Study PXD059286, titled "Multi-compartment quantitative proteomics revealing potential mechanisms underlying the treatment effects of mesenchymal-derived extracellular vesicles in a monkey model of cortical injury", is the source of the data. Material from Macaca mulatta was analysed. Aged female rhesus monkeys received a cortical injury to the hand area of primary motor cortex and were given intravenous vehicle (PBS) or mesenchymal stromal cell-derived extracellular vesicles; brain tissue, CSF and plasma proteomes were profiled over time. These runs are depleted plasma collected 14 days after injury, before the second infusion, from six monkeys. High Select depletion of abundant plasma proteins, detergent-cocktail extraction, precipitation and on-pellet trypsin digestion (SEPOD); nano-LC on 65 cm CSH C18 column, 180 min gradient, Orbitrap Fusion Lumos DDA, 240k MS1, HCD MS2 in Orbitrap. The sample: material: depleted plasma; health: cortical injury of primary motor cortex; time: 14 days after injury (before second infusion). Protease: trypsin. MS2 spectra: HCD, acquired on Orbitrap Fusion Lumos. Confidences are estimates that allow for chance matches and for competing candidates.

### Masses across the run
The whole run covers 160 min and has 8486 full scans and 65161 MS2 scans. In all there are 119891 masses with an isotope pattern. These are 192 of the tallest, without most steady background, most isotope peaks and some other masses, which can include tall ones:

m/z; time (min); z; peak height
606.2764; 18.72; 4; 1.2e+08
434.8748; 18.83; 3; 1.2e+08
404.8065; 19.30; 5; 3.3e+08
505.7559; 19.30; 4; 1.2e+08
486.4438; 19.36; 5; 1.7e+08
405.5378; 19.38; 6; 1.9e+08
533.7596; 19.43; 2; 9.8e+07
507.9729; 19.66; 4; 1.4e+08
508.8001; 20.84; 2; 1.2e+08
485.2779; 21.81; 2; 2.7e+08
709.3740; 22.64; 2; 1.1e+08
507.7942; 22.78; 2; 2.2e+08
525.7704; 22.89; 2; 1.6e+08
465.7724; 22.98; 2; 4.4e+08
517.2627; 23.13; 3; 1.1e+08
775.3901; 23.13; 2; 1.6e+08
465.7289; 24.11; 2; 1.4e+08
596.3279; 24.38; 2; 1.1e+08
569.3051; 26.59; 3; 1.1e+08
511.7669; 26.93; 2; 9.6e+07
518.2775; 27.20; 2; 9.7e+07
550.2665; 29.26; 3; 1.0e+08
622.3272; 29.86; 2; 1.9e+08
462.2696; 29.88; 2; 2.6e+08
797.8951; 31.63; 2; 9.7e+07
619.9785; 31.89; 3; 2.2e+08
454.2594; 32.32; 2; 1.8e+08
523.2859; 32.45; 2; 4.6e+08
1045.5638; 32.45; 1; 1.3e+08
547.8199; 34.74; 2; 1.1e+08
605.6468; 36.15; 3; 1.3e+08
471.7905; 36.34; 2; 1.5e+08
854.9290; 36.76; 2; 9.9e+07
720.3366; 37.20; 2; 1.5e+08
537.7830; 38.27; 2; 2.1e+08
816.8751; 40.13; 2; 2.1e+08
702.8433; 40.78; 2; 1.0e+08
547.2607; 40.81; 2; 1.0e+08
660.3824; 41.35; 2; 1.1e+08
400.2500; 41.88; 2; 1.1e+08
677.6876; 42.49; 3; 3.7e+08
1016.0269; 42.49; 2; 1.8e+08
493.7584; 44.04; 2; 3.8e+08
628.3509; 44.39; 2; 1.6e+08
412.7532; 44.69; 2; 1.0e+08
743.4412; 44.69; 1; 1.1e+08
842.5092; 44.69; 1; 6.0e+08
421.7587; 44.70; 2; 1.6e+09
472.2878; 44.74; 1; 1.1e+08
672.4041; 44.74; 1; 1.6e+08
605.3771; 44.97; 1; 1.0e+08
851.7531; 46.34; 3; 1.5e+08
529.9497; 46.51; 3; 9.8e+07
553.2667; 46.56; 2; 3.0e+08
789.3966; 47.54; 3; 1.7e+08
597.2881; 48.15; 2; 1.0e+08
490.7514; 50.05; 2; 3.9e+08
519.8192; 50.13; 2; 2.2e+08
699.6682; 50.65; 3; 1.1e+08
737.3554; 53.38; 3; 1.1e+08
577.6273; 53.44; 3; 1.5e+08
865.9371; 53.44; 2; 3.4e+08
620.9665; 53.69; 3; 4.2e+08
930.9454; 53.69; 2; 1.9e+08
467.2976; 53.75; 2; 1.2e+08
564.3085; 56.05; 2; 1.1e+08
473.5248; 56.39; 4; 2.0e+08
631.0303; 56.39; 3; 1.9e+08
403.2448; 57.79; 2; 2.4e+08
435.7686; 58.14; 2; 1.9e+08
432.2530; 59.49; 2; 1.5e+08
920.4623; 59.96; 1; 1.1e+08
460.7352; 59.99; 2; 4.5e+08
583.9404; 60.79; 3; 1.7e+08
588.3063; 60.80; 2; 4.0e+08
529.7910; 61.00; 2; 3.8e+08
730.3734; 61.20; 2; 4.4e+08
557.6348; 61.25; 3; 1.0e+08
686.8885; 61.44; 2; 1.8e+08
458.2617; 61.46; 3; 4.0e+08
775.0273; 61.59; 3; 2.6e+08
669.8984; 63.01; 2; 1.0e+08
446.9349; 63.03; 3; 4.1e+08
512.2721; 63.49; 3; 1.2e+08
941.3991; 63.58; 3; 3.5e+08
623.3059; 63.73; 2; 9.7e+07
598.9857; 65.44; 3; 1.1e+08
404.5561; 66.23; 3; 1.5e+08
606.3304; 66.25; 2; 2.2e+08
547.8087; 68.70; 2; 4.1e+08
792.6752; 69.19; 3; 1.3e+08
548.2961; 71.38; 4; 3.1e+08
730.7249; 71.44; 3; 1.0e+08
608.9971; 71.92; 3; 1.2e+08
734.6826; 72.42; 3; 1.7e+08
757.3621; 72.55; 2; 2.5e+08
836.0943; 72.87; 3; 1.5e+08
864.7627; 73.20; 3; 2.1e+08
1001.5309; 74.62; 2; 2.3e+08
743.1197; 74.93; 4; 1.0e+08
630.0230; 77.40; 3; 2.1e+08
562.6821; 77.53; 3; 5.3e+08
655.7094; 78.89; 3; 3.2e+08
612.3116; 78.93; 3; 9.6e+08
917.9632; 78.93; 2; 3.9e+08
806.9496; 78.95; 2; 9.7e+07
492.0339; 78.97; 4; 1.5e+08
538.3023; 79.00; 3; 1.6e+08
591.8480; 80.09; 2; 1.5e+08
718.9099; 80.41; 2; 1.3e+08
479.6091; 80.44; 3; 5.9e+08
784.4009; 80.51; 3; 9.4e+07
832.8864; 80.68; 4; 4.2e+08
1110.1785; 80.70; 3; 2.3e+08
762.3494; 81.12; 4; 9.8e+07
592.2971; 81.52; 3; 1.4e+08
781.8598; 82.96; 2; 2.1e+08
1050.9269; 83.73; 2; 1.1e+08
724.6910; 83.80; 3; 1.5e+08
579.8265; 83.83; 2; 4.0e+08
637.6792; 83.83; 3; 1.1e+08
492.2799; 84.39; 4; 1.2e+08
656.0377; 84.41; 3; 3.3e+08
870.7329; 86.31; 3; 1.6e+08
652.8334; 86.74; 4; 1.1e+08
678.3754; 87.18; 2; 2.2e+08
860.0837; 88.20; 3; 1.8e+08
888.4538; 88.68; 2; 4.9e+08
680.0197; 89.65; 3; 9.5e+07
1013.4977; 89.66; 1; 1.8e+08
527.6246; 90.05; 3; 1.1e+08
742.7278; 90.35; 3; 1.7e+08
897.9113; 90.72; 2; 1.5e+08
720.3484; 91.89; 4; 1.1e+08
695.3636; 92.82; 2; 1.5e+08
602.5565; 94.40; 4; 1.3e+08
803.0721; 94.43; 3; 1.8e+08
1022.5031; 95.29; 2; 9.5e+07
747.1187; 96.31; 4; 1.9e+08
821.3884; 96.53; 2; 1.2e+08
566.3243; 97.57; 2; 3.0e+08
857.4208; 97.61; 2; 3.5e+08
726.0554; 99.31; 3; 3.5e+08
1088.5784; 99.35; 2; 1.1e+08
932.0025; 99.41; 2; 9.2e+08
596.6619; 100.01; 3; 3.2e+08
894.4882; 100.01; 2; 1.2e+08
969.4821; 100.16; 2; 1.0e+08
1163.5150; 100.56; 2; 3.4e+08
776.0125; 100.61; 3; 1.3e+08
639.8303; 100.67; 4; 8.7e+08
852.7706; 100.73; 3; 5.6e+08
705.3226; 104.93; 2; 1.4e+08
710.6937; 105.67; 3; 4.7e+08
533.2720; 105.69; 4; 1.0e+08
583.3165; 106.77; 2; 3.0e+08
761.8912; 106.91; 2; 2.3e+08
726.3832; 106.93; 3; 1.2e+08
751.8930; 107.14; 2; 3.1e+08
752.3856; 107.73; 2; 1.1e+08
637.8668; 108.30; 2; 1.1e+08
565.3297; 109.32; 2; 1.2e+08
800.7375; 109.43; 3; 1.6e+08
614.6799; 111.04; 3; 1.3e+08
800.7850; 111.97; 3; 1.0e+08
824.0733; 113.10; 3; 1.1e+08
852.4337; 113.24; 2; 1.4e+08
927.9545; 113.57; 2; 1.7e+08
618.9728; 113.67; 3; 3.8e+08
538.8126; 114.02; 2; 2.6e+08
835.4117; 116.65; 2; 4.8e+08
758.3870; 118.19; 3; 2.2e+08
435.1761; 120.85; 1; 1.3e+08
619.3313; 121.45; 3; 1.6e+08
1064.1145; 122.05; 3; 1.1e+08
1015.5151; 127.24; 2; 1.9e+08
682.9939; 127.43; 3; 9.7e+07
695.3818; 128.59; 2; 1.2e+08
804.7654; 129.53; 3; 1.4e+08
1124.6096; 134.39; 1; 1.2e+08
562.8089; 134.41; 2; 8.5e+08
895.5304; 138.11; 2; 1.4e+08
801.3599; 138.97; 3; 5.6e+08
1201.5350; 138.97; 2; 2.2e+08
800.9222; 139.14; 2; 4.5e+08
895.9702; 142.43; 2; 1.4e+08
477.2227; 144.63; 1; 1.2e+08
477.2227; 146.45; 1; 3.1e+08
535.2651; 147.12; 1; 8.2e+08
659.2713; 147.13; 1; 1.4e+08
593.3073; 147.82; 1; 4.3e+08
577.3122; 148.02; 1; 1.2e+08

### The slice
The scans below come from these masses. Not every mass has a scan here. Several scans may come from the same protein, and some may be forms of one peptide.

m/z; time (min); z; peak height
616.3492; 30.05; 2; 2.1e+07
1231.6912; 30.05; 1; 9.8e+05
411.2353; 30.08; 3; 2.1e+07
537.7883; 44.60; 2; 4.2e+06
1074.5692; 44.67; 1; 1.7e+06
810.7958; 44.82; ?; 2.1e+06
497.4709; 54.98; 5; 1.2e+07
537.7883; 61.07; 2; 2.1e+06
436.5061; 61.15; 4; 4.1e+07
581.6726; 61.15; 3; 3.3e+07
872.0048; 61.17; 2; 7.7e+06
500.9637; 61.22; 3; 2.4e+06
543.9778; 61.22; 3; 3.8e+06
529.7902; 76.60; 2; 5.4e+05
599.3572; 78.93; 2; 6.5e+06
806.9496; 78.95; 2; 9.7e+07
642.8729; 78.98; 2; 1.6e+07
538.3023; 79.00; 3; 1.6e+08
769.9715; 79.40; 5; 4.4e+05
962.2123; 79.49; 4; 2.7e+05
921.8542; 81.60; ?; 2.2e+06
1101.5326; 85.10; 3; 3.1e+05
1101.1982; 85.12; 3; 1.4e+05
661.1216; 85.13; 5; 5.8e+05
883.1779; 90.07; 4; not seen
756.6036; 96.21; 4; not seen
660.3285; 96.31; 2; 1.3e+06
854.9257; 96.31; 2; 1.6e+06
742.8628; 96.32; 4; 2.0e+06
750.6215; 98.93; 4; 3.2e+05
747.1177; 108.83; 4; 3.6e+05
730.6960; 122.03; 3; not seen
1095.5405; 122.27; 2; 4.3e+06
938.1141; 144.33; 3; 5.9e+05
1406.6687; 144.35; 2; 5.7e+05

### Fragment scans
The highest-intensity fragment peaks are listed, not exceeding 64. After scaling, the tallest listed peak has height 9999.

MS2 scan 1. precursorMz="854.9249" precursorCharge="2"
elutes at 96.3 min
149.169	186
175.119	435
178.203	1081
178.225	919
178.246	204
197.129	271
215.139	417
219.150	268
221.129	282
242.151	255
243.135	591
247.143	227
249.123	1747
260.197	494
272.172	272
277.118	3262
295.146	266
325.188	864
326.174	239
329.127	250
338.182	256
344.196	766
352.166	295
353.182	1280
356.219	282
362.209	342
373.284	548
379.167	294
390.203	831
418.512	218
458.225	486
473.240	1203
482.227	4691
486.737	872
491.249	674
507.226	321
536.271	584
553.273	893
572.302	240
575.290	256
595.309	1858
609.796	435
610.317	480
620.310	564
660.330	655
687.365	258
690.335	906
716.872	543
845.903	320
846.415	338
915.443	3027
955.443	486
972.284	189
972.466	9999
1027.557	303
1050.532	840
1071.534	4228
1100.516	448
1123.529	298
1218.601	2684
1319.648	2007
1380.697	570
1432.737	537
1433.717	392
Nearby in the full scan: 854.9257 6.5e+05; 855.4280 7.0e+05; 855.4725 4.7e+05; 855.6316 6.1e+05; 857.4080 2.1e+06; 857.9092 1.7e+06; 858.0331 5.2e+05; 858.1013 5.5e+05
Top hit: FELTFVGPQHAGSYR (firm, 99%)
Protein: Alpha-1-B glycoprotein (A1BG, F7FJQ0)
Peak identities:
175.119,y1
197.129,internal LT-H2O
215.139,internal LT
219.150,internal FV-CO
243.135,internal EL
247.143,internal FV
249.123,a2
277.118,b2
338.182,y2
362.209,a3
390.203,b3
458.225,y8²⁺
473.240,b4-H2O
486.737,y9²⁺
491.249,b4
536.271,y10²⁺
553.273,y5
620.310,b5-H2O
660.330,y12²⁺
690.335,y6
716.872,y13²⁺
846.415,precursor-NH3²⁺
915.443,y8
955.443,y9-NH3
972.466,y9
1071.534,y10
1218.601,y11
1319.648,y12
1432.737,y13

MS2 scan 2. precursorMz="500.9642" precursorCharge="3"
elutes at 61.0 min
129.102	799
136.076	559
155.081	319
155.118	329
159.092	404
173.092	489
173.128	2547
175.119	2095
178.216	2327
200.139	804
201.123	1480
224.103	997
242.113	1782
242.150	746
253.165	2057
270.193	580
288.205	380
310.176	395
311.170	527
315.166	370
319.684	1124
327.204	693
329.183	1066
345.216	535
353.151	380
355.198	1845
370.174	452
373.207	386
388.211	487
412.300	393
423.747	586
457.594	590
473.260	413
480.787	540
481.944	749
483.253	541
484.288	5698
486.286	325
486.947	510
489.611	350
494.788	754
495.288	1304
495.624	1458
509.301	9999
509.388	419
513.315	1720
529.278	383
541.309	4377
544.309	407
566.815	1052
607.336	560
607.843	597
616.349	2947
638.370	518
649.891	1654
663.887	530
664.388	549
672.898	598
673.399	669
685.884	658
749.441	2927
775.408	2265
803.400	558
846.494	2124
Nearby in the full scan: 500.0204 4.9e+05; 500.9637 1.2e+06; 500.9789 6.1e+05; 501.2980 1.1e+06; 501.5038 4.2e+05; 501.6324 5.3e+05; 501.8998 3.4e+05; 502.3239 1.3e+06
Top hit: LRVDGPPPRPQLR (firm, 99%)
Protein: Alpha-1-B glycoprotein (A1BG, F7FJQ0)
Peak identities:
155.081,internal GP
175.119,y1
242.150,internal QL
253.165,b2-NH3
270.193,b2
288.205,y2
311.170,b6-NH3²⁺
319.684,b6²⁺
423.747,y7-NH3²⁺
480.787,y8²⁺
484.288,b4
494.788,b9²⁺
495.288,precursor-NH3³⁺
495.624,precursor-NH3³⁺ M+1
509.301,y9²⁺
513.315,y4
541.309,b5
566.815,y10²⁺
616.349,y11²⁺
663.887,b12²⁺
664.388,b12²⁺ M+1
685.884,y12-NH3²⁺
749.441,y6-NH3
846.494,y7-NH3

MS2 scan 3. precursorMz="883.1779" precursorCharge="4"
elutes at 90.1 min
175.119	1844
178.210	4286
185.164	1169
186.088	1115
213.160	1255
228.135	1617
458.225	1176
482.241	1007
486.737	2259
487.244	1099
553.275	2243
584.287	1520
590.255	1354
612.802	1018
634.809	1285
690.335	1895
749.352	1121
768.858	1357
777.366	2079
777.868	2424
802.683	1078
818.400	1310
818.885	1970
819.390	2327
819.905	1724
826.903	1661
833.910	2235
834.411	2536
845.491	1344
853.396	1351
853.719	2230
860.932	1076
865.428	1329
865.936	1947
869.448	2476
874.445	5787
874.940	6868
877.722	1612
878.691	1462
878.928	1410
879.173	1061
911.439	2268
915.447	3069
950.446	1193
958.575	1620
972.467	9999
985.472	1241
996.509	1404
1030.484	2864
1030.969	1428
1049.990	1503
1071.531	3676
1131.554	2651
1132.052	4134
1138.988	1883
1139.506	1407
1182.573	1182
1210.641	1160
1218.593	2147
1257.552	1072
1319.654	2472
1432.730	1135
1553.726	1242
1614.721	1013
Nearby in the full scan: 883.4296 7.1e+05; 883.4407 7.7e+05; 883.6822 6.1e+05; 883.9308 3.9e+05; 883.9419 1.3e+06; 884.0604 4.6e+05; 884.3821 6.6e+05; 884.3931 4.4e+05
Relative to scan 1, the neutral mass is about 1820.85 Da heavier. Recurring here: scan 1's y8, y8²⁺, y9, y9²⁺, y10, y11, y12 and y13.
Top hit: EGETKAVDTVHTPEAAANFELTFVGPQHAGSYR (good, 90%)
Protein: Alpha-1-B glycoprotein (A1BG, F7FJQ0)
Peak identities:
175.119,y1
458.225,y8²⁺
482.241,y4
486.737,y9²⁺
553.275,y5
584.287,b11²⁺
634.809,b12²⁺
690.335,y6
818.400,y7
818.885,b16²⁺
819.390,b16²⁺ M+1
878.691,precursor-H2O⁴⁺
878.928,precursor-NH3⁴⁺
879.173,precursor-NH3⁴⁺ M+1
911.439,b18²⁺
915.447,y8
972.467,y9
1071.531,y10
1131.554,y21²⁺
1132.052,y21²⁺ M+1
1218.593,y11
1319.654,y12
1432.730,y13

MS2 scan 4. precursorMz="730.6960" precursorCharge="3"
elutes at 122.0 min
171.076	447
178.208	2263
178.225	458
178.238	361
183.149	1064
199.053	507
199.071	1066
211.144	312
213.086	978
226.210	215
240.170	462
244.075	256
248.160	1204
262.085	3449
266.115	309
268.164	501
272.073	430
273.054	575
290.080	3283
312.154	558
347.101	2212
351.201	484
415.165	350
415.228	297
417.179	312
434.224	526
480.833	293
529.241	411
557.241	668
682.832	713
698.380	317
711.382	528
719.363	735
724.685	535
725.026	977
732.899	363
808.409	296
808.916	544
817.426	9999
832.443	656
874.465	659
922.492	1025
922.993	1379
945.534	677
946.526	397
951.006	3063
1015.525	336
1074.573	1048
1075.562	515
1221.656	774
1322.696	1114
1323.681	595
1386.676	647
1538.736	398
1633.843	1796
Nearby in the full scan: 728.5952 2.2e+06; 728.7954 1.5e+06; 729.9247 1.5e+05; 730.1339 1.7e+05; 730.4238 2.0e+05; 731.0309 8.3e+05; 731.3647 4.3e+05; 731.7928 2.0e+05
Top hit: C(cam)EGPIPDVTFELLREGETK (firm, 99%)
Protein: Alpha-1-B glycoprotein (A1BG, F7FJQ0)
Peak identities:
183.149,internal PI-CO
211.144,internal PI
213.086,internal PD
248.160,y2
262.085,a2
268.164,internal GPI
272.073,b2-H2O
290.080,b2
312.154,internal PDV
347.101,b3
434.224,y4
529.241,a5
557.241,b5
711.382,y12²⁺
719.363,y6
724.685,precursor-H2O³⁺
725.026,precursor-NH3³⁺
808.916,y14-NH3²⁺
817.426,y14²⁺
832.443,y7
922.492,y16²⁺
922.993,y16²⁺ M+1
945.534,y8
951.006,y17²⁺
1015.525,y18²⁺
1074.573,y9
1221.656,y10
1322.696,y11
1633.843,y14

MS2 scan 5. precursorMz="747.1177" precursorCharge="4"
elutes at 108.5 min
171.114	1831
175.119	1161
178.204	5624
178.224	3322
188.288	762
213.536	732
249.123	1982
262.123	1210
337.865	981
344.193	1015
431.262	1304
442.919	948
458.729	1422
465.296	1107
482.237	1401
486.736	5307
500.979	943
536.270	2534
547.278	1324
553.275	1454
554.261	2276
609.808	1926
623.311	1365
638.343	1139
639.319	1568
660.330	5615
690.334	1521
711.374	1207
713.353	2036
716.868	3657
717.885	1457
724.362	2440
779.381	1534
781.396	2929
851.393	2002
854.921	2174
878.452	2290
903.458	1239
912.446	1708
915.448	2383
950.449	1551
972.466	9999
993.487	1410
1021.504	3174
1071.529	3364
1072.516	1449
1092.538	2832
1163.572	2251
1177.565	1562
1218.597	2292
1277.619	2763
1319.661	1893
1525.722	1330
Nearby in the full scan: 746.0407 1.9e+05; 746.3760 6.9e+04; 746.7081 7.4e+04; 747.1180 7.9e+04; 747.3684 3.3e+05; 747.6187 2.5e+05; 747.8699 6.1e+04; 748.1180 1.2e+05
Compared with scan 3, the neutral mass is about 544.24 Da lighter. The peaks in common include scan 3's y5, y6, y8, y9, y9²⁺, y10, y11 and y12. Shifted by that mass, divided by the ion's charge: that scan's b18²⁺ to 639.319 (b13²⁺ here).
Top hit: AVDTVHTPEAAANFELTFVGPQHAGSYR (firm, 99%)
Protein: Alpha-1-B glycoprotein (A1BG, F7FJQ0)
Peak identities:
171.114,b2
175.119,y1
249.123,internal TF
482.237,y4
486.736,y9²⁺
536.270,y10²⁺
553.275,y5
554.261,internal PEAAAN
609.808,y11²⁺
623.311,b6
639.319,b13²⁺
660.330,y12²⁺
690.334,y6
716.868,y13²⁺
724.362,b7
781.396,y14²⁺
854.921,y15²⁺
915.448,y8
950.449,b9
972.466,y9
1021.504,b10
1071.529,y10
1092.538,b11
1163.572,b12
1218.597,y11
1277.619,b13
1319.661,y12

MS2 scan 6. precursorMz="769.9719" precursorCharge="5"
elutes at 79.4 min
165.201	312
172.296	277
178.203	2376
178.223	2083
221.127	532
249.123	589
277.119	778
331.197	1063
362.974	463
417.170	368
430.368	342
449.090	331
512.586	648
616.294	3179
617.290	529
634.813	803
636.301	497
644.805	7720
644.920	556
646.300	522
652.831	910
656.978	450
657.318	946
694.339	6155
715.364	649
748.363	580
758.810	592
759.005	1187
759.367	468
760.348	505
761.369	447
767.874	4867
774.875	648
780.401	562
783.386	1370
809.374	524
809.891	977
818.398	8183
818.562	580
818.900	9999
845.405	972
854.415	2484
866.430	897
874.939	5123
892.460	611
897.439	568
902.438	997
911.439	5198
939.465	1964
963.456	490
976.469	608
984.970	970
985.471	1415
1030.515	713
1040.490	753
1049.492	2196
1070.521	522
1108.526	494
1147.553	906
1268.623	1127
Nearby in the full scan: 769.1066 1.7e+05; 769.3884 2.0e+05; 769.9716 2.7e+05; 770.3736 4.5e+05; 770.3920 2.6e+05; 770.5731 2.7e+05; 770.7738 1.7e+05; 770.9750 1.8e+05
Against scan 3, the neutral mass is about 316.14 Da heavier. Recurring here: that scan's b12²⁺, b16²⁺ and b18²⁺. Shifted by that mass, divided by the ion's charge: scan 3's y9²⁺ to 644.805 (y11²⁺ here).
Top hit: EGETKAVDTVHTPEAAANFELTFVGPQHAGSYRC(cam)R (good, 90%)
Protein: Alpha-1-B glycoprotein (A1BG, F7FJQ0)
Peak identities:
221.127,internal TF-CO
249.123,internal TF
277.119,internal FE
417.170,b4
616.294,b6
634.813,b12²⁺
636.301,y11-NH3²⁺
644.805,y11²⁺
656.978,b19³⁺
657.318,b19³⁺ M+1
694.339,y12²⁺
715.364,b7
759.367,y13-NH3²⁺
767.874,y13²⁺
774.875,b15-NH3²⁺
783.386,b15²⁺
809.891,b16-H2O²⁺
818.398,y14²⁺
818.900,b16²⁺
845.405,b17-H2O²⁺
854.415,b17²⁺
866.430,y15-NH3²⁺
874.939,y15²⁺
902.438,b18-H2O²⁺
911.439,b18²⁺
939.465,y16²⁺
976.469,b19-NH3²⁺
984.970,b19²⁺
985.471,b19²⁺ M+1
1030.515,b10
1040.490,b20-H2O²⁺
1049.492,b20²⁺
1147.553,b22-H2O²⁺
1268.623,b12

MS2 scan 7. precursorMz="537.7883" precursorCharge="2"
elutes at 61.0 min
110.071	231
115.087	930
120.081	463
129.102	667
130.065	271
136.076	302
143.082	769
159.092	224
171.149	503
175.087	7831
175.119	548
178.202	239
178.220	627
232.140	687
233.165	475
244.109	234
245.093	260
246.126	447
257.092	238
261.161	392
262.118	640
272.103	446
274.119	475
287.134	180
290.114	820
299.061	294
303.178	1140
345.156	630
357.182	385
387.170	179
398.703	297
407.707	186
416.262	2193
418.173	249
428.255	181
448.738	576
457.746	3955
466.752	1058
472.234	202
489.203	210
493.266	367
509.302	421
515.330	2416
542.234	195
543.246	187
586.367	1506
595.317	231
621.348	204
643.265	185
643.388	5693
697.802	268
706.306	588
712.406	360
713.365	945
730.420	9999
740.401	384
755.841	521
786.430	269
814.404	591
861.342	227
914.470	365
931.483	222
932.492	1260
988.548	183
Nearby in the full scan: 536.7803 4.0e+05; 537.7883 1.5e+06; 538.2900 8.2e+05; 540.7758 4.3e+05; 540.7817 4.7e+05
Top hit: AAW(ox)SGAVLAGR (good, 90%)
Protein: Alpha-1-B glycoprotein (A1BG, F7FJQ0)
Peak identities:
115.087,a2
143.082,b2
159.092,imm W
175.119,y1
232.140,y2
262.118,internal W(ox)S-CO
272.103,internal W(ox)S-H2O
274.119,internal AW(ox)
290.114,internal W(ox)S
303.178,y3
345.156,b3
416.262,y4
418.173,internal AW(ox)SG
457.746,y9-H2O²⁺
466.752,y9²⁺
493.266,y10-H2O²⁺
515.330,y5
542.234,b6-H2O
586.367,y6
643.388,y7
712.406,y8-H2O
730.420,y8
932.492,y9

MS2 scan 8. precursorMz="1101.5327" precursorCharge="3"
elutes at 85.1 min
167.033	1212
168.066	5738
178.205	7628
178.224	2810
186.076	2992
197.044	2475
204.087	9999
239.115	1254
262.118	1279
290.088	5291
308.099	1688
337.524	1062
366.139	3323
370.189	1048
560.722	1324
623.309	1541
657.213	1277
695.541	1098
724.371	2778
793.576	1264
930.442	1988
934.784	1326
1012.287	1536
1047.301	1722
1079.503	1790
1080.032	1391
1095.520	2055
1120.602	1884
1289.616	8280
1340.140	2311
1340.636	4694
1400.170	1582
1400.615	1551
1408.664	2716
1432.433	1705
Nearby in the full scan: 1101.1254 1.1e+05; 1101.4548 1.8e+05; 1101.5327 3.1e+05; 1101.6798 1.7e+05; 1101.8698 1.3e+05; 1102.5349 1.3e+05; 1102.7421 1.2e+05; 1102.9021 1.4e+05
Top hit: AVDTVHTPEAAANFELTFVGPQHAGSYRC(cam)R via the M+1 peak (tentative, 60%)
Protein: Alpha-1-B glycoprotein (A1BG, F7FJQ0), if the peptide is right
Peak identities:
623.309,b6
724.371,b7
930.442,y16-H2O²⁺
1095.520,precursor-NH3³⁺
1289.616,y23²⁺
1340.140,y24²⁺
1340.636,y24²⁺ M+1
1400.170,y25-NH3²⁺
1408.664,y25²⁺

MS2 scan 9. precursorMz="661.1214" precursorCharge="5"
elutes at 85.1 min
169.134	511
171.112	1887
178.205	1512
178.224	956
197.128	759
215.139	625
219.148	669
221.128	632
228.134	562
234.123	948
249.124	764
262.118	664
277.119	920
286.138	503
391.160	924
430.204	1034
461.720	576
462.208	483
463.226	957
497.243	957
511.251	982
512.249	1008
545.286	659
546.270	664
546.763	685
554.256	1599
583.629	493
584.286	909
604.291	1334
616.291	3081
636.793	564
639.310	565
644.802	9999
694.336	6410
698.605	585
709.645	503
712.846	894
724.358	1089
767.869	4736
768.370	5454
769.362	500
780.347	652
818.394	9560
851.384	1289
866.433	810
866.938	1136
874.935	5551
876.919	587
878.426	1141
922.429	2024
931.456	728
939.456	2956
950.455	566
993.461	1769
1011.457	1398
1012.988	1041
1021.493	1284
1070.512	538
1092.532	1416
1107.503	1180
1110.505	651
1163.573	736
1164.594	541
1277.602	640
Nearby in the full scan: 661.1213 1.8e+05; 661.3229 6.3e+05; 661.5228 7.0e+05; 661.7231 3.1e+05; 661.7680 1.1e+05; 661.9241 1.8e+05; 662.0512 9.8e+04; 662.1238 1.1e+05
Compared with scan 5, this peptide measures about 316.13 Da heavier. The peaks in common include scan 5's b2, b7, b9, b10, b11, b12, b13 and b13²⁺. Shifted by that mass, divided by the ion's charge: scan 5's y9²⁺ to 644.802 (y11²⁺ here), y10²⁺ to 694.336 (y12²⁺ here), y11²⁺ to 767.869 (y13²⁺ here), y12²⁺ to 818.394 (y14²⁺ here), y13²⁺ to 874.935 (y15²⁺ here).
Top hit: AVDTVHTPEAAANFELTFVGPQHAGSYRC(cam)R (firm, 99%)
Protein: Alpha-1-B glycoprotein (A1BG, F7FJQ0)
Peak identities:
171.112,b2
197.128,internal LT-H2O
215.139,internal LT
221.128,internal TF-CO
234.123,internal NF-CO
249.124,internal TF
262.118,internal NF
277.119,internal FE
286.138,b3
391.160,internal NFE
430.204,y11³⁺
463.226,y12³⁺
511.251,b10²⁺
512.249,y13³⁺
546.763,b11²⁺
554.256,internal PEAAAN
583.629,y15³⁺
616.291,y10²⁺
639.310,b13²⁺
644.802,y11²⁺
694.336,y12²⁺
712.846,b14²⁺
724.358,b7
767.869,y13²⁺
768.370,y13²⁺ M+1
818.394,y14²⁺
874.935,y15²⁺
939.456,y16²⁺
950.455,b9
1012.988,y17²⁺
1021.493,b10
1092.532,b11
1163.573,b12
1277.602,b13

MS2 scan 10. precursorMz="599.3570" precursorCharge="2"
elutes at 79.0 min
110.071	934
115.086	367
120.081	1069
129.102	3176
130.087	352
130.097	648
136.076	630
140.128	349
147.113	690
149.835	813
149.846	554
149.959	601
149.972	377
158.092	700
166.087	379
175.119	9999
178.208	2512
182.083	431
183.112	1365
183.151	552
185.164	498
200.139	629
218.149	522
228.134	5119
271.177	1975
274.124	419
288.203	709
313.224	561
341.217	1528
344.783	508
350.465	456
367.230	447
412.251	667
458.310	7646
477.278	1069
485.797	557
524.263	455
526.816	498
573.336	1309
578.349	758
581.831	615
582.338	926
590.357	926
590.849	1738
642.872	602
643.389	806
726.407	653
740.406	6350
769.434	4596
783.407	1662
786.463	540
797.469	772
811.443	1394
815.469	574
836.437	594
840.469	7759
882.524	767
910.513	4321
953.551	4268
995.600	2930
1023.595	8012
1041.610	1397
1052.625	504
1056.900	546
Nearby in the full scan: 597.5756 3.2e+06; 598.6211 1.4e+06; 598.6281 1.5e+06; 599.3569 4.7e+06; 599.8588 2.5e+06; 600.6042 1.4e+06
Top hit: GAVLAGRDAVLR (firm, 99%)
Protein: Alpha-1-B glycoprotein (A1BG, F7FJQ0)
Peak identities:
158.092,y1-NH3
175.119,y1
200.139,a3
228.134,b3
271.177,y2-NH3
288.203,y2
313.224,a4
341.217,b4
412.251,b5
458.310,y4
477.278,y9-NH3²⁺
485.797,y9²⁺
526.816,y10-NH3²⁺
573.336,y5
590.357,precursor-H2O²⁺
590.849,precursor-NH3²⁺
740.406,b8
769.434,y7-NH3
786.463,y7
811.443,b9
840.469,y8-NH3
910.513,b10
953.551,y9-NH3
995.600,a11
1023.595,b11
1052.625,y10-NH3

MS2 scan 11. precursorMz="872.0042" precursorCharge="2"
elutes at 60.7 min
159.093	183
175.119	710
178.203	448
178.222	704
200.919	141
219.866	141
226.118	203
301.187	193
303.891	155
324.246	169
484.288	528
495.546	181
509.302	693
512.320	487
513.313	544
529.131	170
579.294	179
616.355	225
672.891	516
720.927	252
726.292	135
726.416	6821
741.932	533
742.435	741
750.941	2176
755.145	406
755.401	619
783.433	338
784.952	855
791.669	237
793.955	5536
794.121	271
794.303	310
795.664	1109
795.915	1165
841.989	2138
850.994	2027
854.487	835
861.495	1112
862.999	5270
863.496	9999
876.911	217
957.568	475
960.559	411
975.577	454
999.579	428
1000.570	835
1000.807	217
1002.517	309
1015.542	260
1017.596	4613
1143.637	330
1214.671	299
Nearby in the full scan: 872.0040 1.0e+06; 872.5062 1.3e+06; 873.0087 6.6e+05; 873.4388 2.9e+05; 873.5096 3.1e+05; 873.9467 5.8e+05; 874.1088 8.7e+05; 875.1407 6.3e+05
Relative to scan 2, the neutral mass is about 242.12 Da heavier. The peaks in common include scan 2's y1, y4, y9²⁺ and y11²⁺. Shifted by that mass, divided by the ion's charge: scan 2's b2 to 512.320 (b4 here), b4 to 726.416 (b6 here), b5 to 783.433 (b7 here), b12²⁺ to 784.952 (b14²⁺ here).
Top hit: LELRVDGPPPRPQLR (good, 90%)
Protein: Alpha-1-B glycoprotein (A1BG, F7FJQ0)
Peak identities:
175.119,y1
226.118,internal PQ
484.288,internal LRVD
509.302,y9²⁺
512.320,b4
513.313,y4
616.355,y11²⁺
726.416,b6
741.932,y13-H2O²⁺
742.435,y13-NH3²⁺
750.941,y13²⁺
783.433,b7
784.952,b14²⁺
862.999,precursor-H2O²⁺
863.496,precursor-NH3²⁺
1000.570,y9-NH3
1017.596,y9
1214.671,y11-NH3

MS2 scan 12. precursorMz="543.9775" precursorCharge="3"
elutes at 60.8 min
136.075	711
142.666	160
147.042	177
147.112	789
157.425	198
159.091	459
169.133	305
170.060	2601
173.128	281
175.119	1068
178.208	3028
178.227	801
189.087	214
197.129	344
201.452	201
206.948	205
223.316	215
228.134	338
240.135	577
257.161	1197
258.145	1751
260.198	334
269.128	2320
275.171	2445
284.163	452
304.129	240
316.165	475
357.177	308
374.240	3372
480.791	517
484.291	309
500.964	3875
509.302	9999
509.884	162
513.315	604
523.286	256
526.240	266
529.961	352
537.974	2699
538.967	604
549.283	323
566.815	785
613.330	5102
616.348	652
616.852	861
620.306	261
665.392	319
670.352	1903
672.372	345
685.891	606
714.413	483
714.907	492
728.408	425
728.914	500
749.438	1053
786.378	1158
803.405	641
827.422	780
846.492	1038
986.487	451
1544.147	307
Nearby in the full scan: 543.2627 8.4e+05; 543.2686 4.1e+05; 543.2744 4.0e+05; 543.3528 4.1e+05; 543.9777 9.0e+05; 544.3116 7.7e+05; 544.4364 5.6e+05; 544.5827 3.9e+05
Compared with scan 11, the neutral mass is about 113.08 Da lighter. Shared peaks include scan 11's y1, y4, y9²⁺ and y11²⁺. Shifted by that mass, divided by the ion's charge: scan 11's b6 to 613.330 (b5 here), b7 to 670.352 (b6 here), b14²⁺ to 728.408 (b13²⁺ here).
Top hit: ELRVDGPPPRPQLR (good, 90%)
Protein: Alpha-1-B glycoprotein (A1BG, F7FJQ0)
Peak identities:
175.119,y1
257.161,y4²⁺
480.791,y8²⁺
484.291,internal LRVD
500.964,y13³⁺
509.302,y9²⁺
513.315,y4
537.974,precursor-H2O³⁺
566.815,y10²⁺
613.330,b5
616.348,y11²⁺
616.852,y11²⁺ M+1
670.352,b6
685.891,y12-NH3²⁺
728.408,b13²⁺
728.914,b13²⁺ M+1
749.438,y6-NH3
846.492,y7-NH3

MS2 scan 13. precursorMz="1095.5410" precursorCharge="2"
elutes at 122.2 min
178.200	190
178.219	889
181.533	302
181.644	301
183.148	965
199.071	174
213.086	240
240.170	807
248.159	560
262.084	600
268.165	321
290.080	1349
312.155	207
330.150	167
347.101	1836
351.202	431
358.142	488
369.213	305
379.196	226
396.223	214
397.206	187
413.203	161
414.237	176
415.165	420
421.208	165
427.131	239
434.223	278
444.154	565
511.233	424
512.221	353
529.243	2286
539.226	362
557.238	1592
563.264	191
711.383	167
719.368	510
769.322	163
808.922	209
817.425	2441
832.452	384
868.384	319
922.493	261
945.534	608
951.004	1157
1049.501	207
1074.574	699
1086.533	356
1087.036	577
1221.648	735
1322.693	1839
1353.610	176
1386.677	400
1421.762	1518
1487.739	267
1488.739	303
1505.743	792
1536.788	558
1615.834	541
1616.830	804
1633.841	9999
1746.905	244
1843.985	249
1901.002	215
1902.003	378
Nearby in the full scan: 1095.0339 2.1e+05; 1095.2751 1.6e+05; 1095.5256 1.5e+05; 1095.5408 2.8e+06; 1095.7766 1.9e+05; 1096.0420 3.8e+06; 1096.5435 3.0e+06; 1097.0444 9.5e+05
Same neutral mass as scan 4, in a different charge state and at about the same time. Shared peaks include scan 4's y9, y10, y11, y12²⁺, y14, y14²⁺, y16²⁺ and y17²⁺.
Top hit: C(cam)EGPIPDVTFELLREGETK (firm, 99%)
Protein: Alpha-1-B glycoprotein (A1BG, F7FJQ0)
Peak identities:
213.086,internal PD
248.159,y2
262.084,a2
268.165,internal GPI
290.080,b2
312.155,internal PDV
347.101,b3
397.206,internal EGPI
413.203,internal PDVT
434.223,y4
444.154,b4
529.243,a5
539.226,b5-H2O
557.238,b5
563.264,y5
711.383,y12²⁺
719.368,y6
769.322,b7
817.425,y14²⁺
832.452,y7
868.384,b8
922.493,y16²⁺
945.534,y8
951.004,y17²⁺
1074.574,y9
1086.533,precursor-H2O²⁺
1087.036,precursor-H2O²⁺ M+1
1221.648,y10
1322.693,y11
1421.762,y12
1536.788,y13
1615.834,y14-H2O
1616.830,y14-H2O M+1
1633.841,y14
1843.985,y16
1901.002,y17
1902.003,y17 M+1

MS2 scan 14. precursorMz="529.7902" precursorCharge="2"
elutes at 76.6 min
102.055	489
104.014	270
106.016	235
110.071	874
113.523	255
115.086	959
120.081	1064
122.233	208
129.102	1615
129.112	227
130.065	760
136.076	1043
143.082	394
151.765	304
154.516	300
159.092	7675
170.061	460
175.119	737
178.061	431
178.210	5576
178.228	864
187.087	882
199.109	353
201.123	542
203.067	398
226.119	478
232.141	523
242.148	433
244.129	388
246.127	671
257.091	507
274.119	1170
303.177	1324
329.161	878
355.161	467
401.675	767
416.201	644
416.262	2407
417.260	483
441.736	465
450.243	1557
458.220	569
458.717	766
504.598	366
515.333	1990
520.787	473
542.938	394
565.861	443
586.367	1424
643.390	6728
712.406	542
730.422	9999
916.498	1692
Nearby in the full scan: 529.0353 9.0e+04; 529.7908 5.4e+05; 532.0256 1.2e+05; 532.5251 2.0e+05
Compared with scan 7, the neutral mass is about 16.00 Da lighter. Recurring here: scan 7's y1, y2, y3, y4, y5, y6, y7 and y8. Moved by the same mass: scan 7's b3 to 329.161, y9 to 916.498.
Top hit: AAWSGAVLAGR (firm, 99%)
Protein: Alpha-1-B glycoprotein (A1BG, F7FJQ0)
Peak identities:
115.086,a2
143.082,b2
159.092,imm W
175.119,y1
232.141,y2
242.148,internal LAG
274.119,internal WS
303.177,y3
329.161,b3
416.262,y4
450.243,y9-NH3²⁺
515.333,y5
520.787,precursor-H2O²⁺
586.367,y6
643.390,y7
712.406,y8-H2O
730.422,y8
916.498,y9

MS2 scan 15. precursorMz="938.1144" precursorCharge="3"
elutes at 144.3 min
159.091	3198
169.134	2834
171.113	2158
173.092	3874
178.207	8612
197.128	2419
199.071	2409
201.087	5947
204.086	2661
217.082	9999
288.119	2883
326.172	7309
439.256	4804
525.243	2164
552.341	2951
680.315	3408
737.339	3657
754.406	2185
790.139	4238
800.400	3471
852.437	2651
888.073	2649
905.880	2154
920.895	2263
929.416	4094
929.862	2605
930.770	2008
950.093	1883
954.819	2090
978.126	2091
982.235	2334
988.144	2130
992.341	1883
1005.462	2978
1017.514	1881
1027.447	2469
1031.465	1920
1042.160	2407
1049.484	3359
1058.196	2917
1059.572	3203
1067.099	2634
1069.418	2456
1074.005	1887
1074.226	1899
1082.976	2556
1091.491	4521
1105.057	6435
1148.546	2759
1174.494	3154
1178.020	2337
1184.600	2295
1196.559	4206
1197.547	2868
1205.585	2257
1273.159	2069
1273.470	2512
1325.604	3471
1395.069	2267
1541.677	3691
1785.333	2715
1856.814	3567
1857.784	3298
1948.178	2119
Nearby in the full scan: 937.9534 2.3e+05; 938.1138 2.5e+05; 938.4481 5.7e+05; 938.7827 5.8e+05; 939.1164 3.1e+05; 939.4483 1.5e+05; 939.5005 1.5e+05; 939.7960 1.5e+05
Top hit: YRSSWGPNTFESELSDPVELLVAES (good, 90%)
Protein: Alpha-1-B glycoprotein (A1BG, F7FJQ0)
Peak identities:
159.091,imm W
217.082,y2-H2O
288.119,y3-H2O
326.172,internal PVE
439.256,internal PVEL
525.243,b9²⁺
552.341,internal PVELL
680.315,b5
737.339,b6
1031.465,b9-H2O
1049.484,b9
1082.976,b19-NH3²⁺
1091.491,b19²⁺
1196.559,b10
1325.604,b11
1541.677,b13
1856.814,b16

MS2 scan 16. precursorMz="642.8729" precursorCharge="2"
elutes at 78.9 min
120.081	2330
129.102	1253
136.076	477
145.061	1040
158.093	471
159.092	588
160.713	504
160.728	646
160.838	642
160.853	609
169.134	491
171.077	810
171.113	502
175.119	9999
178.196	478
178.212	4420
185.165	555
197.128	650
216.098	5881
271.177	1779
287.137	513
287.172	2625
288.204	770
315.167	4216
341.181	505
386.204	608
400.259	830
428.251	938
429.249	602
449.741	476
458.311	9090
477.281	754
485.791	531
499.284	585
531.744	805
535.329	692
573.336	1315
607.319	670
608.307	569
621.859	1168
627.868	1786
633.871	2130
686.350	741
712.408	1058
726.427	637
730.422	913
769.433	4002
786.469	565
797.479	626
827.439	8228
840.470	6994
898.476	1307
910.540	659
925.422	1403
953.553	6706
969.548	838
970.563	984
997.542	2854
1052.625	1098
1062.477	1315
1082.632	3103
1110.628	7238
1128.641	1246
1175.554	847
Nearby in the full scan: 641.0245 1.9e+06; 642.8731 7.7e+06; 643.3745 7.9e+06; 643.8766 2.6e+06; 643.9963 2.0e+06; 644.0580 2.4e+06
Relative to scan 10, the neutral mass is about 87.03 Da heavier. The peaks in common include that scan's y1, y2, y4, y5 and y9²⁺. Shifted by that mass: scan 10's b3 to 315.167 (b4 here), b4 to 428.251 (b5 here), b5 to 499.284 (b6 here), b8 to 827.439 (b9 here), b9 to 898.476 (b10 here).
Top hit: SGAVLAGRDAVLR (firm, 99%)
Protein: Alpha-1-B glycoprotein (A1BG, F7FJQ0)
Peak identities:
145.061,b2
158.093,y1-NH3
171.113,internal AV
175.119,y1
216.098,b3
271.177,y2-NH3
287.172,a4
288.204,y2
315.167,b4
400.259,a5
428.251,b5
429.249,y8²⁺
449.741,b10²⁺
458.311,y4
477.281,y9-NH3²⁺
485.791,y9²⁺
499.284,b6
535.329,y10²⁺
573.336,y5
633.871,precursor-H2O²⁺
712.408,b8
769.433,y7-NH3
827.439,b9
840.470,y8-NH3
898.476,b10
953.553,y9-NH3
969.548,a11
997.542,b11
1052.625,y10-NH3
1082.632,a12
1110.628,b12

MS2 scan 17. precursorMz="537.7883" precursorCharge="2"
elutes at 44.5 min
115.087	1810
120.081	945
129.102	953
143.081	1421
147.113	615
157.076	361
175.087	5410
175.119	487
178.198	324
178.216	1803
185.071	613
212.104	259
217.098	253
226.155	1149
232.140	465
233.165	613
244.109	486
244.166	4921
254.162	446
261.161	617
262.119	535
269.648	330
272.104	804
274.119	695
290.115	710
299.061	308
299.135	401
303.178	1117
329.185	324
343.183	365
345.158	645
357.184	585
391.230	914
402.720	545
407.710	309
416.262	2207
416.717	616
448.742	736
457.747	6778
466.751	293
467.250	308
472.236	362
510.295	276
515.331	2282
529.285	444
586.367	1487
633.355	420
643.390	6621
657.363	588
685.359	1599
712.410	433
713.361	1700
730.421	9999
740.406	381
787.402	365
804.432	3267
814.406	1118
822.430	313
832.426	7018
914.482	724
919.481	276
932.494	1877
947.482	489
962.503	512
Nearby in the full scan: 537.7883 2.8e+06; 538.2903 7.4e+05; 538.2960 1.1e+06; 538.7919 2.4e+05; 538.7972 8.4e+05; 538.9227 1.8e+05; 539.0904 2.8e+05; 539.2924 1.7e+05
Same precursor as scan 7, but 17 min earlier. The peaks in common include scan 7's y3, y4, y5, y6, y7, y8, y9 and y9²⁺.
Top hit: AAW(ox)SGAVLAGR (good, 90%)
Protein: Alpha-1-B glycoprotein (A1BG, F7FJQ0)
Peak identities:
115.087,a2
143.081,b2
175.119,y1
232.140,y2
262.119,internal W(ox)S-CO
272.104,internal W(ox)S-H2O
274.119,internal AW(ox)
290.115,internal W(ox)S
303.178,y3
345.158,b3
416.262,y4
457.747,y9-H2O²⁺
466.751,y9²⁺
467.250,y9²⁺ M+1
515.331,y5
586.367,y6
643.390,y7
712.410,y8-H2O
730.421,y8
914.482,y9-H2O
932.494,y9

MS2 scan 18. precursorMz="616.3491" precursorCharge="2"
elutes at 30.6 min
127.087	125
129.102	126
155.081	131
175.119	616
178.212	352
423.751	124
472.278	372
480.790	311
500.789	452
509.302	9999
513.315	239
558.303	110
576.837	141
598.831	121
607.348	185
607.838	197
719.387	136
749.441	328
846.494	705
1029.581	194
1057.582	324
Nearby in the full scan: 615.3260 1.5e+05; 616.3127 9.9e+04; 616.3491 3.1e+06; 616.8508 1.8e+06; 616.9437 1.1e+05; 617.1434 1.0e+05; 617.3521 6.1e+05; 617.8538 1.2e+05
Against scan 2, the neutral mass is about 269.19 Da lighter. The peaks in common include scan 2's y1, y4, y8²⁺ and y9²⁺.
Top hit: VDGPPPRPQLR (good, 90%)
Protein: Alpha-1-B glycoprotein (A1BG, F7FJQ0)
Peak identities:
127.087,internal GP-CO
155.081,internal GP
175.119,y1
423.751,y7-NH3²⁺
472.278,y8-NH3²⁺
480.790,y8²⁺
500.789,y9-NH3²⁺
509.302,y9²⁺
513.315,y4
558.303,y10-NH3²⁺
607.348,precursor-H2O²⁺
607.838,precursor-NH3²⁺
719.387,b7
749.441,y6-NH3
846.494,y7-NH3
1029.581,a10
1057.582,b10

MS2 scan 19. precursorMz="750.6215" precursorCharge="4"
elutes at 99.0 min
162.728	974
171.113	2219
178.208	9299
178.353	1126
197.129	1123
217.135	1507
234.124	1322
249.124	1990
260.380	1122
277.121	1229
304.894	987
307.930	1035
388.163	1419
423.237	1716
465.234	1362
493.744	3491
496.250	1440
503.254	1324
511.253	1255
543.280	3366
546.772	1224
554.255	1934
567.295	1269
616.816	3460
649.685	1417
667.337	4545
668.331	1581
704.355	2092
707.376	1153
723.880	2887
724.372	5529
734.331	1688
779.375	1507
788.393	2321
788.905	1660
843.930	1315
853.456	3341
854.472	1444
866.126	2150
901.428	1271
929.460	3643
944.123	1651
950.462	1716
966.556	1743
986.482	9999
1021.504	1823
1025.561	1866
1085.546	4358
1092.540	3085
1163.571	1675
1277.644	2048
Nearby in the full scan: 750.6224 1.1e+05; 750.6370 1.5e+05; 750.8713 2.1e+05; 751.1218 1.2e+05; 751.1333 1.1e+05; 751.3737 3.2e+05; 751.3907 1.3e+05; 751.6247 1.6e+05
Relative to scan 5, the neutral mass is about 14.02 Da heavier. The peaks in common include that scan's b2, b7, b9, b10, b11 and b12. Moved by the same mass: scan 5's y4 to 496.250, y5 to 567.295, y6 to 704.355, y8 to 929.460, y9 to 986.482.
Top hit: AVDTVHTPEAAANFELTFVGPQHAGSYR(me) (good, 85%)
Protein: Alpha-1-B glycoprotein (A1BG, F7FJQ0)
Peak identities:
171.113,b2
249.124,internal TF
277.121,internal FE
465.234,y8²⁺
493.744,y9²⁺
496.250,y4
511.253,b10²⁺
543.280,y10²⁺
546.772,b11²⁺
554.255,internal PEAAAN
567.295,y5
616.816,y11²⁺
667.337,y12²⁺
704.355,y6
723.880,y13²⁺
724.372,b7
788.393,y14²⁺
929.460,y8
950.462,b9
986.482,y9
1021.504,b10
1085.546,y10
1092.540,b11
1163.571,b12

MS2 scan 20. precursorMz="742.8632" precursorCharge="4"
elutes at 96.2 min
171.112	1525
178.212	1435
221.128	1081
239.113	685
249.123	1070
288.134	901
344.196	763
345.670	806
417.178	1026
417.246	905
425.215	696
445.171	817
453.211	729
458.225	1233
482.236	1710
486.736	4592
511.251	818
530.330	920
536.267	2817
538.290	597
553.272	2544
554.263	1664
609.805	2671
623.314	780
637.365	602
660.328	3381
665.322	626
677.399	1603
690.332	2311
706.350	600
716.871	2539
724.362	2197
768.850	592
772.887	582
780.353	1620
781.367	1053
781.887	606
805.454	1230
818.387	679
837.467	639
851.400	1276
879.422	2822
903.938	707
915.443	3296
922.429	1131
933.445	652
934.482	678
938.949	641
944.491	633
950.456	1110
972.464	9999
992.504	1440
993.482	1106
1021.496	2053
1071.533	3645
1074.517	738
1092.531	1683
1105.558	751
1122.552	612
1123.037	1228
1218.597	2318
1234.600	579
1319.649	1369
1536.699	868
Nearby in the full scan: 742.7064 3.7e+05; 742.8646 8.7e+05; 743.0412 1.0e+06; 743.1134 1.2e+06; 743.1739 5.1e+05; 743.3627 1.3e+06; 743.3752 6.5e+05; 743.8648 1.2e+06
Compared with scan 5, this peptide measures about 17.02 Da lighter. Shared peaks include that scan's y9²⁺, y10, y10²⁺, y11, y11²⁺, y12, y12²⁺ and y13²⁺.
Top hit: AVDTVHTPEAAAN(-nh3)FELTFVGPQHAGSYR (fair, 65%)
Protein: Alpha-1-B glycoprotein (A1BG, F7FJQ0), if the peptide is right
Peak identities:
171.112,b2
221.128,internal TF-CO
239.113,internal HT
249.123,internal TF
345.670,y6²⁺
425.215,y3
445.171,internal AN(-nh3)FE
453.211,internal DTVH
458.225,y8²⁺
482.236,y4
486.736,y9²⁺
511.251,b10²⁺
536.267,y10²⁺
553.272,y5
609.805,y11²⁺
623.314,b6
660.328,y12²⁺
690.332,y6
706.350,b7-H2O
716.871,y13²⁺
724.362,b7
768.850,b15²⁺
818.387,y7
915.443,y8
933.445,y26³⁺
938.949,y17²⁺
950.456,b9
972.464,y9
1021.496,b10
1071.533,y10
1074.517,y20²⁺
1092.531,b11
1123.037,y21²⁺
1218.597,y11
1319.649,y12
1536.699,b15

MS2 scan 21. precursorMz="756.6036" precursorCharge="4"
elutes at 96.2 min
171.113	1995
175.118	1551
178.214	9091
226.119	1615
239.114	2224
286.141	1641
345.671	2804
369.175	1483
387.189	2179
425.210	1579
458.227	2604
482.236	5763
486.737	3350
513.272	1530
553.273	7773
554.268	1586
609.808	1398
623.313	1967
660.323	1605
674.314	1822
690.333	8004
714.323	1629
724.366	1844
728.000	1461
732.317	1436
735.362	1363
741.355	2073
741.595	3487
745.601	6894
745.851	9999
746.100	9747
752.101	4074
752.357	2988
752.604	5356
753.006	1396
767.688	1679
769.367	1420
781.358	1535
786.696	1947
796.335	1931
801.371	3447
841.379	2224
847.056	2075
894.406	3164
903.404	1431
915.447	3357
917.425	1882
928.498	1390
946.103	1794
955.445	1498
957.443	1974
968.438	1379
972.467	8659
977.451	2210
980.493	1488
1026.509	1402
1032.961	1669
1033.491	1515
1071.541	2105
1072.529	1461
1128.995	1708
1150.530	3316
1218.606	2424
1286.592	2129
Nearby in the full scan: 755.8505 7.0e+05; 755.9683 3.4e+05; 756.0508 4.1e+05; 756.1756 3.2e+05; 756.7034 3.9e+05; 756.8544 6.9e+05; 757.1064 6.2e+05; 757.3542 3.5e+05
Relative to scan 5, the neutral mass is about 37.94 Da heavier. Shared peaks include that scan's y6, y8, y9, y9²⁺, y10, y11, y11²⁺ and y12²⁺.
Top hit: AVDTVHTPEAAANFELTFVGPQHAGSYR, carrying a calcium ion in place of two protons (+37.947 Da) at an undetermined site (good, 90%)
Protein: Alpha-1-B glycoprotein (A1BG, F7FJQ0)
Peak identities:
171.113,b2
175.118,y1
226.119,internal PQ
239.114,internal HT
286.141,b3
345.671,y6²⁺
369.175,b4-H2O
387.189,b4
425.210,y3
458.227,y8²⁺
482.236,y4
486.737,y9²⁺
553.273,y5
609.808,y11²⁺
623.313,b6
660.323,y12²⁺
690.333,y6
724.366,b7
752.101,precursor-H2O⁴⁺
752.357,precursor-NH3⁴⁺
752.604,precursor-NH3⁴⁺ M+1
796.335,b15²⁺
801.371,y7-NH3
894.406,b17-H2O²⁺
903.404,b17²⁺
915.447,y8
955.445,y9-NH3
957.443,y17-H2O²⁺
968.438,b18-NH3²⁺
972.467,y9
1071.541,y10
1150.530,y21²⁺
1218.606,y11

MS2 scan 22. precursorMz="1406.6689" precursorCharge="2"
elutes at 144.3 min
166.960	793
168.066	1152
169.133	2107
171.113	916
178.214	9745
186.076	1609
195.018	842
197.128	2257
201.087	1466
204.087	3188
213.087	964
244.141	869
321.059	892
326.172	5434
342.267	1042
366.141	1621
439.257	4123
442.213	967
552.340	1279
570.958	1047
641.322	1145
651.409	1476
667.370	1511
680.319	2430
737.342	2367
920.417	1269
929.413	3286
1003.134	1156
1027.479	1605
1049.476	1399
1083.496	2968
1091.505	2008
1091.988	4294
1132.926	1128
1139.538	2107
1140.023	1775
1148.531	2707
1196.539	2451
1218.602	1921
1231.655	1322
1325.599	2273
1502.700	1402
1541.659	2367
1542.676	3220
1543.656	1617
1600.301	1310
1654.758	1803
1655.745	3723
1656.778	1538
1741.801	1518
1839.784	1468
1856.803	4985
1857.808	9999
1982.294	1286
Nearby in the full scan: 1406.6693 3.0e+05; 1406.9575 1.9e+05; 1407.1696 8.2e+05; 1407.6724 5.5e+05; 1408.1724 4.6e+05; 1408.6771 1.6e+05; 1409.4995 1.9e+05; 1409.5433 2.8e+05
Same neutral mass as scan 15, at another charge and at about the same time. Shared peaks include that scan's b5, b6, b9, b10, b11, b13, b16 and b19²⁺.
Top hit: YRSSWGPNTFESELSDPVELLVAES (good, 90%)
Protein: Alpha-1-B glycoprotein (A1BG, F7FJQ0)
Peak identities:
326.172,internal PVE
439.257,internal PVEL
552.340,internal PVELL
651.409,internal PVELLV
680.319,b5
737.342,b6
920.417,b16-NH3²⁺
1049.476,b9
1091.505,b19²⁺
1139.538,b20-NH3²⁺
1196.539,b10
1325.599,b11
1541.659,b13
1654.758,b14
1741.801,b15
1839.784,b16-NH3
1856.803,b16
1857.808,b16 M+1

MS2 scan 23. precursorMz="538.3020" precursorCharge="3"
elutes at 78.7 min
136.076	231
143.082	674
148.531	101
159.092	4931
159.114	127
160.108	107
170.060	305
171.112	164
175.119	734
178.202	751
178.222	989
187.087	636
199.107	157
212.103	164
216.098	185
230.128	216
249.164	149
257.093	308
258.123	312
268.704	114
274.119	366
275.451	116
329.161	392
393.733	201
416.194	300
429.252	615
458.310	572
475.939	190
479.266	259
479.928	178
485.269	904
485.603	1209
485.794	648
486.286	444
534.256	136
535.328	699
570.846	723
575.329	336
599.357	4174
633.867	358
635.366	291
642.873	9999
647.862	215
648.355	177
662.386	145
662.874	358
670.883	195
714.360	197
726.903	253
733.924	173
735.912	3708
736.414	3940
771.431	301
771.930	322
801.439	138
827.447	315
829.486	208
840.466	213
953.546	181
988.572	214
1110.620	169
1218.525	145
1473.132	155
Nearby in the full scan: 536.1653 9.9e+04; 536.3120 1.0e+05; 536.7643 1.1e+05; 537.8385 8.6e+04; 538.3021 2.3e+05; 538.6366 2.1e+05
Compared with scan 16, this peptide measures about 328.15 Da heavier. The two peak together, so the shorter may have broken off the longer in the ion source. Shared peaks include that scan's y1, y4, y8²⁺, y9²⁺ and y10²⁺. Shifted by that mass: that scan's b6 to 827.447 (b9 here).
Top hit: AAWSGAVLAGRDAVLR (firm, 99%)
Protein: Alpha-1-B glycoprotein (A1BG, F7FJQ0)
Peak identities:
143.082,b2
159.092,imm W
171.112,internal AV
175.119,y1
216.098,internal SGA
230.128,internal AW-CO
258.123,internal AW
274.119,internal WS
329.161,b3
393.733,y7²⁺
416.194,b4
429.252,y8²⁺
458.310,y4
485.794,y9²⁺
535.328,y10²⁺
570.846,y11²⁺
599.357,y12²⁺
633.867,y13-H2O²⁺
642.873,y13²⁺
726.903,y14-H2O²⁺
735.912,y14²⁺
736.414,y14²⁺ M+1
771.431,y15²⁺
771.930,y15²⁺ M+1
827.447,b9
840.466,y8-NH3
953.546,y9-NH3

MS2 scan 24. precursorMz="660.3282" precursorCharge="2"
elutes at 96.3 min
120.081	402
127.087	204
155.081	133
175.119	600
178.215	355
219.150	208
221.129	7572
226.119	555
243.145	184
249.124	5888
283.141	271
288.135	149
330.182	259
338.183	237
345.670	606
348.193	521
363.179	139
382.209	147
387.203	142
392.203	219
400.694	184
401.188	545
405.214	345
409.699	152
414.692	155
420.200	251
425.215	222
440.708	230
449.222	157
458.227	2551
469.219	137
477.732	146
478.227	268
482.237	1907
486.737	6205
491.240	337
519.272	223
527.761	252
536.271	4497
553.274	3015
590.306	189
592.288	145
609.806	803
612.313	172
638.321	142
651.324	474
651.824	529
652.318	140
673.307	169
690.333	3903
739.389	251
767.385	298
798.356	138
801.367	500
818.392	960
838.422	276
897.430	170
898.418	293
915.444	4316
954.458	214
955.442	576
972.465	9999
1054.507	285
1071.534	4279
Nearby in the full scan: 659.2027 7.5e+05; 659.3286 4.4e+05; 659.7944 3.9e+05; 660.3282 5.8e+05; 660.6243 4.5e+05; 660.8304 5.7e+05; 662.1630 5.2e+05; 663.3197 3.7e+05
Against scan 1, this peptide measures about 389.19 Da lighter. The two peak together, so the shorter may have broken off the longer in the ion source. Recurring here: that scan's y5, y6, y8, y8²⁺, y9, y9²⁺, y10 and y10²⁺.
Top hit: TFVGPQHAGSYR (firm, 99%)
Protein: Alpha-1-B glycoprotein (A1BG, F7FJQ0)
Peak identities:
120.081,imm F
127.087,internal GP-CO
155.081,internal GP
175.119,y1
221.129,a2
226.119,internal PQ
249.124,b2
283.141,internal GPQ
330.182,b3-H2O
338.183,y2
345.670,y6²⁺
348.193,b3
363.179,internal PQH
382.209,internal VGPQ
387.203,b4-H2O
400.694,y7-H2O²⁺
401.188,y7-NH3²⁺
405.214,b4
409.699,y7²⁺
420.200,internal GPQH
425.215,y3
449.222,y8-H2O²⁺
458.227,y8²⁺
477.732,y9-H2O²⁺
478.227,y9-NH3²⁺
482.237,y4
486.737,y9²⁺
491.240,internal PQHAG
527.761,y10-NH3²⁺
536.271,y10²⁺
553.274,y5
609.806,y11²⁺
612.313,b6-H2O
651.324,precursor-H2O²⁺
651.824,precursor-H2O²⁺ M+1
673.307,y6-NH3
690.333,y6
739.389,a7
767.385,b7
801.367,y7-NH3
818.392,y7
838.422,b8
897.430,y8-H2O
898.418,y8-NH3
915.444,y8
954.458,y9-H2O
955.442,y9-NH3
972.465,y9
1054.507,y10-NH3
1071.534,y10

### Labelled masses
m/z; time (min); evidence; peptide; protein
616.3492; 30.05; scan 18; VDGPPPRPQLR; A1BG
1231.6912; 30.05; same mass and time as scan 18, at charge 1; VDGPPPRPQLR; A1BG
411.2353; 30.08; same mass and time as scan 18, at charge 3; VDGPPPRPQLR; A1BG
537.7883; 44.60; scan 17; AAW(ox)SGAVLAGR; A1BG
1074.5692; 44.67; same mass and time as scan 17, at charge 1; AAW(ox)SGAVLAGR; A1BG
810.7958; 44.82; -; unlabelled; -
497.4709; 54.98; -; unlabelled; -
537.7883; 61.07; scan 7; AAW(ox)SGAVLAGR; A1BG
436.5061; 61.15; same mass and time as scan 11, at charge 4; LELRVDGPPPRPQLR; A1BG
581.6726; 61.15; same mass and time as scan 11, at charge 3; LELRVDGPPPRPQLR; A1BG
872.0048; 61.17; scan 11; LELRVDGPPPRPQLR; A1BG
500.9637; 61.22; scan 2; LRVDGPPPRPQLR; A1BG
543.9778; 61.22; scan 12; ELRVDGPPPRPQLR; A1BG
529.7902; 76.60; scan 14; AAWSGAVLAGR; A1BG
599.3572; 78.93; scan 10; GAVLAGRDAVLR; A1BG
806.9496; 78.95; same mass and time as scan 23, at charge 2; AAWSGAVLAGRDAVLR; A1BG
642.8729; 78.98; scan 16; SGAVLAGRDAVLR; A1BG
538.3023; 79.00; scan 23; AAWSGAVLAGRDAVLR; A1BG
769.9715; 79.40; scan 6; EGETKAVDTVHTPEAAANFELTFVGPQHAGSYRC(cam)R; A1BG
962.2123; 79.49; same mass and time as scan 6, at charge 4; EGETKAVDTVHTPEAAANFELTFVGPQHAGSYRC(cam)R; A1BG
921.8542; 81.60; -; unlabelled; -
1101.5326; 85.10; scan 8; AVDTVHTPEAAANFELTFVGPQHAGSYRC(cam)R via the M+1 peak (uncertain); A1BG, if the peptide is right
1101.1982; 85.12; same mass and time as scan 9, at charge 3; AVDTVHTPEAAANFELTFVGPQHAGSYRC(cam)R; A1BG
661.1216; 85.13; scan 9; AVDTVHTPEAAANFELTFVGPQHAGSYRC(cam)R; A1BG
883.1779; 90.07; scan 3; EGETKAVDTVHTPEAAANFELTFVGPQHAGSYR; A1BG
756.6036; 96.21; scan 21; AVDTVHTPEAAANFELTFVGPQHAGSYR, carrying a calcium ion in place of two protons (+37.947 Da) at an undetermined site; A1BG
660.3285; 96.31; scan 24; TFVGPQHAGSYR; A1BG
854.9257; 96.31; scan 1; FELTFVGPQHAGSYR; A1BG
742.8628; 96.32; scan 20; AVDTVHTPEAAAN(-nh3)FELTFVGPQHAGSYR (uncertain); A1BG, if the peptide is right
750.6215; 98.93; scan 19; AVDTVHTPEAAANFELTFVGPQHAGSYR(me); A1BG
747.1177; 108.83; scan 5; AVDTVHTPEAAANFELTFVGPQHAGSYR; A1BG
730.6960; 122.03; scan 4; C(cam)EGPIPDVTFELLREGETK; A1BG
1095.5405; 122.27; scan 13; C(cam)EGPIPDVTFELLREGETK; A1BG
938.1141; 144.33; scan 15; YRSSWGPNTFESELSDPVELLVAES; A1BG
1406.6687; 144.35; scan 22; YRSSWGPNTFESELSDPVELLVAES; A1BG

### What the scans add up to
- Scans 1, 2, 3, 4, 5, 6, 7, 9, 10, 11, 12, 13, 14, 15, 16, 17, 18, 19, 21, 22, 23 and 24: 16 peptides of Alpha-1-B glycoprotein (A1BG, F7FJQ0). These scans cover residues 445-549 of its 549 residues. Scans 8 and 20 may belong here too.